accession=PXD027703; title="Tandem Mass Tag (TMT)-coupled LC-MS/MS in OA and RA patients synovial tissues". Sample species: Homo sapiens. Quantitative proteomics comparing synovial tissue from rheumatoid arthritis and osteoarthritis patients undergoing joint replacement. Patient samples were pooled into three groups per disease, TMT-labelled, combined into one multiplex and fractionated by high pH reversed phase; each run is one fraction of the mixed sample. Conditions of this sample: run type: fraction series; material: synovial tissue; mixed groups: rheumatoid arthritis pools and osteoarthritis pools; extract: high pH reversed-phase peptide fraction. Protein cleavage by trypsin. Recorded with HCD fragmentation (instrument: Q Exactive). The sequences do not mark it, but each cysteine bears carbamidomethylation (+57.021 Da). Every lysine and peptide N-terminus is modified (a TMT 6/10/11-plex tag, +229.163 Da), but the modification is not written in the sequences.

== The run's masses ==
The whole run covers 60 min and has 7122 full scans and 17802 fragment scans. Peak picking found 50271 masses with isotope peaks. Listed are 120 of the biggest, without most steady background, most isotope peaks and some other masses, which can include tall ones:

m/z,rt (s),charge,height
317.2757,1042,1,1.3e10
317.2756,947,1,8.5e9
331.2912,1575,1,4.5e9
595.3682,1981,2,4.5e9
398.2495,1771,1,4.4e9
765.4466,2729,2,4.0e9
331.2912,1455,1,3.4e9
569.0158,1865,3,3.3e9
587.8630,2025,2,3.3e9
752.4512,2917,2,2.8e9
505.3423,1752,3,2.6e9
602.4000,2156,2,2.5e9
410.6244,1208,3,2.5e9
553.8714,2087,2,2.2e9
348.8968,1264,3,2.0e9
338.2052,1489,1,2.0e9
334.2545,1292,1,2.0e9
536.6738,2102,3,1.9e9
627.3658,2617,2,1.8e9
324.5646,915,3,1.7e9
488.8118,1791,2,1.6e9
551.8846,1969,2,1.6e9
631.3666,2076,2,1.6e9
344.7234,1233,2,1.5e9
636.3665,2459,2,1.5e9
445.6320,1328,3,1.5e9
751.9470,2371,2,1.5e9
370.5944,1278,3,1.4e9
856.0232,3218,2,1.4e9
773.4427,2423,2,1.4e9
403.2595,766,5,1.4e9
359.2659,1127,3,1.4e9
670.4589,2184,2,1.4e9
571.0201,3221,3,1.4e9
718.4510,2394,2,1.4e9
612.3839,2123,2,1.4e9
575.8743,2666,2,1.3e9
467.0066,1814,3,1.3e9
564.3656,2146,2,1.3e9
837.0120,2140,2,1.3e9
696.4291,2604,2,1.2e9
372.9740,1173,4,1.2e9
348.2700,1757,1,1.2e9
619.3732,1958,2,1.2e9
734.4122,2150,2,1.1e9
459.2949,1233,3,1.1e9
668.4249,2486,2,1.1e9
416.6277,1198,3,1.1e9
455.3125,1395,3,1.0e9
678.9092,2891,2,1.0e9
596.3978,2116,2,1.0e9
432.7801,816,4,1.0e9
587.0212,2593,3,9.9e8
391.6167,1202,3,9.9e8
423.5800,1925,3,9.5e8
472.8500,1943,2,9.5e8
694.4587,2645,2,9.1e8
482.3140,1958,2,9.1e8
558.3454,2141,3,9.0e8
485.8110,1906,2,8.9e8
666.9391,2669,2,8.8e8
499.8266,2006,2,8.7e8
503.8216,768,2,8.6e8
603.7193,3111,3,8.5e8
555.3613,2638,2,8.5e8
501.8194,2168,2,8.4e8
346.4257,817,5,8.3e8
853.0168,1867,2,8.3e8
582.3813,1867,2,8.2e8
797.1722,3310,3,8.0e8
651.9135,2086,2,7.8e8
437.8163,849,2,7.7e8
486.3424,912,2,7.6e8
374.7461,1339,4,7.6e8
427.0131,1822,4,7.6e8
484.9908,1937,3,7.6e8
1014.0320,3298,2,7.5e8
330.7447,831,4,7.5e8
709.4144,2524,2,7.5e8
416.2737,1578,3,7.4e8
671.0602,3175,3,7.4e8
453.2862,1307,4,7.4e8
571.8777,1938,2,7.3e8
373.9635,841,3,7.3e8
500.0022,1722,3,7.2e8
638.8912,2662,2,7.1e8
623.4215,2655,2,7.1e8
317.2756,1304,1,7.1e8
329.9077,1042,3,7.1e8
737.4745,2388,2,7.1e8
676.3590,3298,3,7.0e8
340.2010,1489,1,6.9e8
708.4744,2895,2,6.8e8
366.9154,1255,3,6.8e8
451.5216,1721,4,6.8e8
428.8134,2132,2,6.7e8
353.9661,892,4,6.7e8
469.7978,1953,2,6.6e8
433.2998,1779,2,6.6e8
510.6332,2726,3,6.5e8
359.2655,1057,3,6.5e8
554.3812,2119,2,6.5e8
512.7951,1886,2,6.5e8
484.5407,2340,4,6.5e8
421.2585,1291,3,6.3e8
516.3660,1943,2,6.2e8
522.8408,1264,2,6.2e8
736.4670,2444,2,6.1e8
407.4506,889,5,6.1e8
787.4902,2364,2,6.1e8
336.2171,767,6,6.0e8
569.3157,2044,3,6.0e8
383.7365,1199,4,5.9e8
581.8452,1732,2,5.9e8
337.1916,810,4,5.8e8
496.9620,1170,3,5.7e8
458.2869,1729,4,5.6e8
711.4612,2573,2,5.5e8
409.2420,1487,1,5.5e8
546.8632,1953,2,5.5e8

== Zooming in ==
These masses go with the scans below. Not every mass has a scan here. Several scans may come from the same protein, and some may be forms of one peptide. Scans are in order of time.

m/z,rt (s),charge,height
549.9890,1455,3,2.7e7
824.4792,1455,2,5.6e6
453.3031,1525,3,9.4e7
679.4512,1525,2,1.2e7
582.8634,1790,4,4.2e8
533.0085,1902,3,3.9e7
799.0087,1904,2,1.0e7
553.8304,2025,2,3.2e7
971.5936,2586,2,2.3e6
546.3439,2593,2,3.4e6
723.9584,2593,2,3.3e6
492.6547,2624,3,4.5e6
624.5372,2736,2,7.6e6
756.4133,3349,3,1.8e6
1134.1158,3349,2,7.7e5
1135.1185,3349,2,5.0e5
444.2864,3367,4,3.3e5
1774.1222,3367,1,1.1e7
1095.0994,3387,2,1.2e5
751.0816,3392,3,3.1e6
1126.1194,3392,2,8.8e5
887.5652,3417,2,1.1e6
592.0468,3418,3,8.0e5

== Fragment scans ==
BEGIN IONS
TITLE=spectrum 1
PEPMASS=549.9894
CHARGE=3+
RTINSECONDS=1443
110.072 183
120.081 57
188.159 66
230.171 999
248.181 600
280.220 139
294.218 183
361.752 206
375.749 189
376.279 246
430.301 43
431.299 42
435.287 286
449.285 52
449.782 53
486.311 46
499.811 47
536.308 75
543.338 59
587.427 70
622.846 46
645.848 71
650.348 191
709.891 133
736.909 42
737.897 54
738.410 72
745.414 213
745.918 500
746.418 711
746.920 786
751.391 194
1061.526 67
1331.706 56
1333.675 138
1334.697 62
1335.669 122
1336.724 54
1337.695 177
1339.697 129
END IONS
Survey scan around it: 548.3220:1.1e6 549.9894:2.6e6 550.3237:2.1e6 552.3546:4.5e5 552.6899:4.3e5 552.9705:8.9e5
Rank 1: KYFTNCK
Reliability: almost certain, 99%
Protein: Transforming growth factor-beta-induced protein ig-h3 (TGFBI, Q15582)
Peaks accounted for: 120.08 Imm-F; 230.17 whole tag; 294.22 b1(2+); 375.75 b2(2+); 376.28 y1; 449.29 b3(2+); 499.81 b4(2+); 536.31 y2; 587.43 b1; 650.35 y3; 751.39 y4; 1061.53 y6

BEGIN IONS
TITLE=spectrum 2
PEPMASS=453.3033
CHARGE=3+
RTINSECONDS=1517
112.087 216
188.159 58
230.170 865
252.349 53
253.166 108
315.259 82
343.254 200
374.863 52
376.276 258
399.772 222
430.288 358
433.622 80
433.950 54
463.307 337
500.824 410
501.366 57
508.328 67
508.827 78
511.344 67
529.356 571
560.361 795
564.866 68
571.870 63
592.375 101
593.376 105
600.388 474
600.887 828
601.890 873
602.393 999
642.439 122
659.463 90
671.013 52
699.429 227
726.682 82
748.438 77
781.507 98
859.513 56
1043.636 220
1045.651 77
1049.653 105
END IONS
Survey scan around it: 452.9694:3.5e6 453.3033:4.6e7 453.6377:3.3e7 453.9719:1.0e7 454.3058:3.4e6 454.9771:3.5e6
Rank 1: ISVIRPSK
Reliability: almost certain, 99%
Protein: Complement factor B (CFB, P00751)
Peaks accounted for: 112.09 Imm-R-NH3; 230.17 whole tag; 315.26 a1; 343.25 b1; 376.28 y1; 399.77 b5(2+); 430.29 b2; 463.31 y2; 501.37 a3; 508.33 y7(2+); 508.83 y7(2+)+i; 511.34 b3-H2O; 529.36 b3; 560.36 y3; 642.44 b4; 699.43 y4-NH3; 781.51 b5-NH3

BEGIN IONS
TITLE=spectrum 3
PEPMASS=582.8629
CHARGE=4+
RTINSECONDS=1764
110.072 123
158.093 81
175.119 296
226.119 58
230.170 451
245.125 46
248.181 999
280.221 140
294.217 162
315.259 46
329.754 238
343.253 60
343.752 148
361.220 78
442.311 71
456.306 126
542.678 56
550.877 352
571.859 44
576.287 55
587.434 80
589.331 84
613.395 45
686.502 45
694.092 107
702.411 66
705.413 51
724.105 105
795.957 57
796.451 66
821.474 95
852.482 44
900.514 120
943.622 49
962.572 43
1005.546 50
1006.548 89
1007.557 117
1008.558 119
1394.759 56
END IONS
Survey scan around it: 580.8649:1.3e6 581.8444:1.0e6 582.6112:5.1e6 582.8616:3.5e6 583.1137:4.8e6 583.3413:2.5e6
Rank 1: not identified

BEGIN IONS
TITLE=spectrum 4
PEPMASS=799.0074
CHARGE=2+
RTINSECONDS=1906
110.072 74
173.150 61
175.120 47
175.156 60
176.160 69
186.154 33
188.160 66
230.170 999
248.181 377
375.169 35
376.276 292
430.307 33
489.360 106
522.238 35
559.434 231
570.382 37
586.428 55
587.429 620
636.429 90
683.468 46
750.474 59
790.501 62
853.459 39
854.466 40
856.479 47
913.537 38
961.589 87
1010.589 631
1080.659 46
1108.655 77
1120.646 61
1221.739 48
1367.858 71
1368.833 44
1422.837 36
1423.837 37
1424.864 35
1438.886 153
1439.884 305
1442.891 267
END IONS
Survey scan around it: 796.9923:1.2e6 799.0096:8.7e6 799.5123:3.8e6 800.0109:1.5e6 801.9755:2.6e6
Rank 1: KPYNFLK
Reliability: almost certain, 99%
Protein: Complement component C8 alpha chain (C8A, P07357)
Peaks accounted for: 230.17 whole tag; 375.17 int. PYN; 376.28 y1; 489.36 y2; 522.24 int. PYNF; 559.43 a1; 587.43 b1; 636.43 y3; 750.47 y4; 790.50 prec-NH3(2+); 913.54 y5; 961.59 b4; 1010.59 y6; 1080.66 a5; 1108.66 b5; 1221.74 b6

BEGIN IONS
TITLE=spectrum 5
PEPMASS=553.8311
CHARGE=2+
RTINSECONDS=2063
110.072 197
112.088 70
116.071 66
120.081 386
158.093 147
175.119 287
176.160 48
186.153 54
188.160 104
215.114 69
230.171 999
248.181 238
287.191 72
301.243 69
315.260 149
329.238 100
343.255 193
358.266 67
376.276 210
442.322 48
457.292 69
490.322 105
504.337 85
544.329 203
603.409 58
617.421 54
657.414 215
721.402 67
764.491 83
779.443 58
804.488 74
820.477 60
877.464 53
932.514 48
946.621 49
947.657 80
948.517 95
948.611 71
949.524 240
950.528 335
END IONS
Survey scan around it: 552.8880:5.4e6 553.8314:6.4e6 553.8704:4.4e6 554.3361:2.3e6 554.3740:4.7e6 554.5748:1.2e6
Rank 1: GVASLFAGR
Reliability: almost certain, 99%
Protein: Cartilage acidic protein 1 (CRTAC1, Q9NQ79)
Peaks accounted for: 112.09 Imm-R-NH3; 120.08 Imm-F; 158.09 y1-NH3; 175.12 y1; 215.11 y2-NH3; 230.17 whole tag; 287.19 b1; 358.27 a2; 457.29 b3; 544.33 b4; 657.41 b5; 721.40 y7; 804.49 b6; 820.48 y8

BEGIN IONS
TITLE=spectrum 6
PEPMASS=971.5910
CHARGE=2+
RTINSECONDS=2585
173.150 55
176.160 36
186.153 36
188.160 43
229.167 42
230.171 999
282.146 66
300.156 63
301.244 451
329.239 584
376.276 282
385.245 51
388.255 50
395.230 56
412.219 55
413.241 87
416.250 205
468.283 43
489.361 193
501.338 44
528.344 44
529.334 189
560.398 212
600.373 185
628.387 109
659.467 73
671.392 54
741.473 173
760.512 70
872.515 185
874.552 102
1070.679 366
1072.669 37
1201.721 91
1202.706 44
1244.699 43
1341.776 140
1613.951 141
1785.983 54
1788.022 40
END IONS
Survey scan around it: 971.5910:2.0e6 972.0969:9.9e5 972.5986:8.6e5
Rank 1: VPTTLMPVNTVALK
Reliability: almost certain, 99%
Protein: Mitochondrial antiviral-signaling protein (MAVS, Q7Z434)
Peaks accounted for: 230.17 whole tag; 282.15 int. PTT-H2O; 300.16 int. PTT; 301.24 a1; 329.24 b1; 376.28 y1; 385.25 int. TVAL; 412.22 int. PVNT; 413.24 int. PTTL; 489.36 y2; 560.40 y3; 628.39 b4; 659.47 y4; 741.47 b5; 760.51 y5; 872.52 b6; 874.55 y6; 1070.68 y8; 1201.72 y9; 1613.95 y13

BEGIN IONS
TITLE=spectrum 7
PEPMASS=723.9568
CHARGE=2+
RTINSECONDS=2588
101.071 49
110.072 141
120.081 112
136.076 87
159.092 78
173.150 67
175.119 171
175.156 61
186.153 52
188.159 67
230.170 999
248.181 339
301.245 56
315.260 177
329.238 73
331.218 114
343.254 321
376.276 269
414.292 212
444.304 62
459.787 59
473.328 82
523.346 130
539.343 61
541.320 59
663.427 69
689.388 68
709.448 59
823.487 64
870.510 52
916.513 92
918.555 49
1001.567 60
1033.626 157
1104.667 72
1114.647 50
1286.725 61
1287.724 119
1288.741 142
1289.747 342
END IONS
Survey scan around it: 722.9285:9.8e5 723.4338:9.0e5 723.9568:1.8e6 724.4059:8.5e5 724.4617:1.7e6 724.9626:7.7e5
Rank 1: LAPLNSVFK
Reliability: almost certain, 99%
Protein: Transforming growth factor-beta-induced protein ig-h3 (TGFBI, Q15582)
Peaks accounted for: 120.08 Imm-F; 230.17 whole tag; 315.26 a1; 343.25 b1; 376.28 y1; 414.29 b2; 459.79 y6-H2O(2+); 523.35 y2; 709.45 y4; 823.49 y5; 918.56 y6-H2O; 1033.63 y7; 1104.67 y8

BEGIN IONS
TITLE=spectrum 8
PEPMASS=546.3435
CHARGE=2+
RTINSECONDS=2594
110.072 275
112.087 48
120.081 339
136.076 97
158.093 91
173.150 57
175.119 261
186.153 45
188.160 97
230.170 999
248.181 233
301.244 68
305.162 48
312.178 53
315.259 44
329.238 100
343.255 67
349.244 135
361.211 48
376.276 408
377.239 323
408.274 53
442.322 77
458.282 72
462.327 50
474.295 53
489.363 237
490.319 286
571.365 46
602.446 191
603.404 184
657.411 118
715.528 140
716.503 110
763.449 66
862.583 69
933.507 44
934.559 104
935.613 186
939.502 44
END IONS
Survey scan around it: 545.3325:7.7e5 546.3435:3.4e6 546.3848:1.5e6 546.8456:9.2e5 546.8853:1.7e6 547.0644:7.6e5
Rank 1: VLSQIFR
Reliability: about even, 45%
Other contenders: something else (about even, 55%)
Protein: ATPase family gene 2 protein homolog B (AFG2B, Q9BVQ7), if the peptide is right
Peaks accounted for: 112.09 Imm-R-NH3; 120.08 Imm-F; 158.09 y1-NH3; 175.12 y1; 230.17 whole tag; 301.24 a1; 305.16 y2-NH3; 329.24 b1; 442.32 b2; 657.41 b4; 763.45 y6

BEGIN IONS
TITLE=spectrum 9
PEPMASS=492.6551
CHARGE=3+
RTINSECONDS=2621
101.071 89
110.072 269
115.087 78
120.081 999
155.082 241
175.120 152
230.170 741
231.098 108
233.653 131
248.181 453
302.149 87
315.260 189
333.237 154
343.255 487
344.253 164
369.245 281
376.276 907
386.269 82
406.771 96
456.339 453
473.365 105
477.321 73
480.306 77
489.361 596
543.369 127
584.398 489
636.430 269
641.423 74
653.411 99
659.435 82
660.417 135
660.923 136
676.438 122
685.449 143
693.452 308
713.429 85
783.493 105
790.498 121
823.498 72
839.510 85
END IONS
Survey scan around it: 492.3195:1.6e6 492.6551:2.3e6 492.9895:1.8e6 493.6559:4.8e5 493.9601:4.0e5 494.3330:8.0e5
Rank 1: RPPLFFLK
Reliability: highly likely, 95%
Protein: ABC-type organic anion transporter ABCA8 (ABCA8, O94911)
Peaks accounted for: 120.08 Imm-F; 230.17 whole tag; 233.65 b2-NH3(2+); 376.28 y1; 386.27 b1; 489.36 y2; 636.43 y3; 676.44 b4-NH3; 693.45 b4; 783.49 y4; 823.50 b5-NH3

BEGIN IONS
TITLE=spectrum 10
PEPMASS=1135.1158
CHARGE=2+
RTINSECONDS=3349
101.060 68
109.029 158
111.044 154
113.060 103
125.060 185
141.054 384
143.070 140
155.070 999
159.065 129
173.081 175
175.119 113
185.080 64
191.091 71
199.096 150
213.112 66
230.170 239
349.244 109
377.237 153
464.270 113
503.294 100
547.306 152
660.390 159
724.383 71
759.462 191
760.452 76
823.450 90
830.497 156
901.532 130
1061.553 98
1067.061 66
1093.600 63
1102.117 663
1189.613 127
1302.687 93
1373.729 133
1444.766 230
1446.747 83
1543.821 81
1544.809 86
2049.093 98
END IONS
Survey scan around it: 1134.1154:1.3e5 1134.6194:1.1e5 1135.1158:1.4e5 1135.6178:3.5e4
Rank 1: FSM(ox)LVAAIQSAGLTETLNR selected as M+2
Reliability: almost certain, 99%
Protein: Transforming growth factor-beta-induced protein ig-h3 (TGFBI, Q15582)
Peaks accounted for: 175.12 y1; 230.17 whole tag; 349.24 a1; 377.24 b1; 464.27 b2; 503.29 y4; 547.31 b3-CH4SO; 660.39 b4-CH4SO; 724.38 b4; 823.45 b5; 830.50 b6-CH4SO; 901.53 b7-CH4SO; 1061.55 y10; 1102.12 prec-CH4SO(2+); 1189.61 y11; 1302.69 y12; 1373.73 y13; 1444.77 y14; 1543.82 y15

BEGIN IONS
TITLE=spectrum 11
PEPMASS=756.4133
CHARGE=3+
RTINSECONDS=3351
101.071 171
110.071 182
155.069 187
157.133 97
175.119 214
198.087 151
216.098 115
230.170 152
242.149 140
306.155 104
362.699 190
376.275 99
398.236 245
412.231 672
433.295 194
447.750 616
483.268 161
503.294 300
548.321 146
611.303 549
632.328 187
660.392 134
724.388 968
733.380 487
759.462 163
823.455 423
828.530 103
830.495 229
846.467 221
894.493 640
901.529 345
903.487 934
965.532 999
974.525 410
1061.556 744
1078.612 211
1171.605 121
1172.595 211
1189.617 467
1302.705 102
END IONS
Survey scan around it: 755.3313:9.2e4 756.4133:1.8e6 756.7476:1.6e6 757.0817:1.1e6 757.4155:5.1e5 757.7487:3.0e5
Rank 1: FSM(ox)LVAAIQSAGLTETLNR
Reliability: almost certain, 99%
Protein: Transforming growth factor-beta-induced protein ig-h3 (TGFBI, Q15582)
Peaks accounted for: 101.07 Imm-Q; 175.12 y1; 198.09 int. QS-H2O; 216.10 int. QS; 230.17 whole tag; 242.15 int. IQ; 503.29 y4; 611.30 b3; 632.33 y5; 660.39 b4-CH4SO; 724.39 b4; 733.38 y6; 759.46 b5-CH4SO; 823.46 b5; 830.50 b6-CH4SO; 846.47 y7; 894.49 b6; 901.53 b7-CH4SO; 903.49 y8; 965.53 b7; 974.53 y9; 1061.56 y10; 1078.61 b8; 1171.61 y11-H2O; 1172.60 y11-NH3; 1189.62 y11; 1302.71 y12

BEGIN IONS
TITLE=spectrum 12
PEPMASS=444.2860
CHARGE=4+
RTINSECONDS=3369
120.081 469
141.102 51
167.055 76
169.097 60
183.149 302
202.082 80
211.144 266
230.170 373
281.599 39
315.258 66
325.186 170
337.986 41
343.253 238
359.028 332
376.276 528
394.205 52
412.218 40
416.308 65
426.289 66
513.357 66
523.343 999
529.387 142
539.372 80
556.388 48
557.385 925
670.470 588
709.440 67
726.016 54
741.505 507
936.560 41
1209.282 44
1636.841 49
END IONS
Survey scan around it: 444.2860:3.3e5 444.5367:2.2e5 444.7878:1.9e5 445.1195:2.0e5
Against scan 7, the neutral mass is about 327.22 Da heavier. Recurring here: that scan's b1, y1, y2 and y4. Shifted by that mass: scan 7's b2 to 741.51 (b5 here).
Rank 1: LTLLAPLNSVFK
Reliability: almost certain, 99%
Protein: Transforming growth factor-beta-induced protein ig-h3 (TGFBI, Q15582)
Peaks accounted for: 120.08 Imm-F; 141.10 int. AP-CO; 169.10 int. AP; 183.15 int. PL-CO; 202.08 int. NS; 211.14 int. PL; 230.17 whole tag; 315.26 a1; 325.19 int. PLN; 343.25 b1; 376.28 y1; 412.22 int. PLNS; 416.31 a2; 426.29 b2-H2O; 523.34 y2; 529.39 a3; 539.37 b3-H2O; 557.39 b3; 670.47 b4; 709.44 y4; 741.51 b5; 936.56 y6

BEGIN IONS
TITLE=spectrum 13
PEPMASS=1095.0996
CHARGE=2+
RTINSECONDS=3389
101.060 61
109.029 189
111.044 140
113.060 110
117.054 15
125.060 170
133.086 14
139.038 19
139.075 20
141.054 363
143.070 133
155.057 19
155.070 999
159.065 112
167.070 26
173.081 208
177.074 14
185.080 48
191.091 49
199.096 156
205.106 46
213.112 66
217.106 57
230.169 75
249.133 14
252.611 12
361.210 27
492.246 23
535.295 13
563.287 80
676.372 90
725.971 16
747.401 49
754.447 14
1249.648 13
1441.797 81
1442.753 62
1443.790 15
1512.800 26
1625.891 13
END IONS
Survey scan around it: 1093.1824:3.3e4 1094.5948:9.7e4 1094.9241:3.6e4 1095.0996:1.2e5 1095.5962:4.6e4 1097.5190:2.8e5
Rank 1: MMAIAPNVTVMVGELVGAR selected as M+1
Reliability: highly likely, 85%
Other contenders: something else (less likely, 15%)
Protein: Nucleolar protein 58 (NOP58, Q9Y2X3)
Peaks accounted for: 230.17 whole tag; 361.21 b1; 492.25 b2; 535.30 a3; 563.29 b3; 676.37 b4; 747.40 b5; 1441.80 y14; 1512.80 y15; 1625.89 y16

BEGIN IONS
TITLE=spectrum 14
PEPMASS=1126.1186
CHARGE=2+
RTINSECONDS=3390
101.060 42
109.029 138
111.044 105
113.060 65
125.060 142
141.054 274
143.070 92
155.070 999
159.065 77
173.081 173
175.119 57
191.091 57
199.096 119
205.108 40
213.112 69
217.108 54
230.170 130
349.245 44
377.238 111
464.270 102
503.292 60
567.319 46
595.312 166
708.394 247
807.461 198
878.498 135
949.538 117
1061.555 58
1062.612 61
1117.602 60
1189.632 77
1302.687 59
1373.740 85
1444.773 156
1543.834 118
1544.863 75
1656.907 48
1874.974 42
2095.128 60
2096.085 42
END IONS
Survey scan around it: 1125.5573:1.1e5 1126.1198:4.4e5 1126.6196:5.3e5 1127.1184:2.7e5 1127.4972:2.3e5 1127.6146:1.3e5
Against scan 11, the neutral mass is about 16.00 Da lighter. Recurring here: scan 11's y1, y4, y10, y11 and y12. Moved by the same mass: that scan's b3 to 595.31, b4 to 708.39, b5 to 807.46, b6 to 878.50, b7 to 949.54.
Rank 1: FSMLVAAIQSAGLTETLNR
Reliability: almost certain, 99%
Protein: Transforming growth factor-beta-induced protein ig-h3 (TGFBI, Q15582)
Peaks accounted for: 175.12 y1; 230.17 whole tag; 349.25 a1; 377.24 b1; 464.27 b2; 503.29 y4; 567.32 a3; 595.31 b3; 708.39 b4; 807.46 b5; 878.50 b6; 949.54 b7; 1061.56 y10; 1062.61 b8; 1117.60 prec-NH3(2+); 1189.63 y11; 1302.69 y12; 1373.74 y13; 1444.77 y14; 1543.83 y15; 1656.91 y16; 1874.97 y18

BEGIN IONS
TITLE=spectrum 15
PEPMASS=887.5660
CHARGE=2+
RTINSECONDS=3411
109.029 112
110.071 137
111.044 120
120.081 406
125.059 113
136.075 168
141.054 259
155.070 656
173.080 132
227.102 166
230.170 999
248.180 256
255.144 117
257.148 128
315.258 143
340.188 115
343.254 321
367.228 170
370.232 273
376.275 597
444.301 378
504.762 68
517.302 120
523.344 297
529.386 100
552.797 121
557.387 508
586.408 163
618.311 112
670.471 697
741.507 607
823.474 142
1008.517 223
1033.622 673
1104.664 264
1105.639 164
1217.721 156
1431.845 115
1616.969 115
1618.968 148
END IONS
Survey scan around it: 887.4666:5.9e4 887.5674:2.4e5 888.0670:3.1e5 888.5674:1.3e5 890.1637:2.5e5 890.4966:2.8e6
The same neutral mass as scan 12, at another charge. Recurring here: scan 12's b1, b3, b4, b5, y1 and y2.
Rank 1: LTLLAPLNSVFK
Reliability: almost certain, 99%
Protein: Transforming growth factor-beta-induced protein ig-h3 (TGFBI, Q15582)
Peaks accounted for: 120.08 Imm-F; 230.17 whole tag; 315.26 a1; 343.25 b1; 376.28 y1; 444.30 b2; 523.34 y2; 529.39 a3; 557.39 b3; 670.47 b4; 741.51 b5; 1033.62 y7; 1104.66 y8

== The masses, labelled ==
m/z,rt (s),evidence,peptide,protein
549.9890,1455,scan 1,KYFTNCK,TGFBI
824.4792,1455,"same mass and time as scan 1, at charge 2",KYFTNCK,TGFBI
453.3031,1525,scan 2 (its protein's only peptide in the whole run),ISVIRPSK,CFB (rests on one peptide)
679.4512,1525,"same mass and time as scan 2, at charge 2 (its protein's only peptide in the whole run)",ISVIRPSK,CFB (rests on one peptide)
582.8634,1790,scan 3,unknown,-
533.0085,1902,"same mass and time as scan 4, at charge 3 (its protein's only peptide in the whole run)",KPYNFLK,C8A (rests on one peptide)
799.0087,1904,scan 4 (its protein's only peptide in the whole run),KPYNFLK,C8A (rests on one peptide)
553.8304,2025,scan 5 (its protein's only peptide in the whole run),GVASLFAGR,CRTAC1 (rests on one peptide)
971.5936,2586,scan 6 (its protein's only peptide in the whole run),VPTTLMPVNTVALK,MAVS (rests on one peptide)
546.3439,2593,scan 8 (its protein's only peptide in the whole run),VLSQIFR (only a guess),"AFG2B, if the peptide is right (rests on one peptide)"
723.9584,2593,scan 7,LAPLNSVFK,TGFBI
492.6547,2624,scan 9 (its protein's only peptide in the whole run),RPPLFFLK,ABCA8 (rests on one peptide)
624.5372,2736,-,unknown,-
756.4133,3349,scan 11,FSM(ox)LVAAIQSAGLTETLNR,TGFBI
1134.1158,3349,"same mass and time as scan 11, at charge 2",FSM(ox)LVAAIQSAGLTETLNR,TGFBI
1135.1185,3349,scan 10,FSM(ox)LVAAIQSAGLTETLNR selected as M+2,TGFBI
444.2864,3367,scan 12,LTLLAPLNSVFK,TGFBI
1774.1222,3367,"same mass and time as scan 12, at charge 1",LTLLAPLNSVFK,TGFBI
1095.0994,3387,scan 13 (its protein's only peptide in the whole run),MMAIAPNVTVMVGELVGAR selected as M+1,NOP58 (rests on one peptide)
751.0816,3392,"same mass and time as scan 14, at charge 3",FSMLVAAIQSAGLTETLNR,TGFBI
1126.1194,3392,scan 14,FSMLVAAIQSAGLTETLNR,TGFBI
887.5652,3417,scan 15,LTLLAPLNSVFK,TGFBI
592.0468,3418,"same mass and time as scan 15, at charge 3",LTLLAPLNSVFK,TGFBI

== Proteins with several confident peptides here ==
- Scans 1, 7, 10, 11, 12, 14 and 15: 4 peptides of Transforming growth factor-beta-induced protein ig-h3 (TGFBI, Q15582). These scans cover residues 60-66, 410-421 and 515-533 of its 683 residues.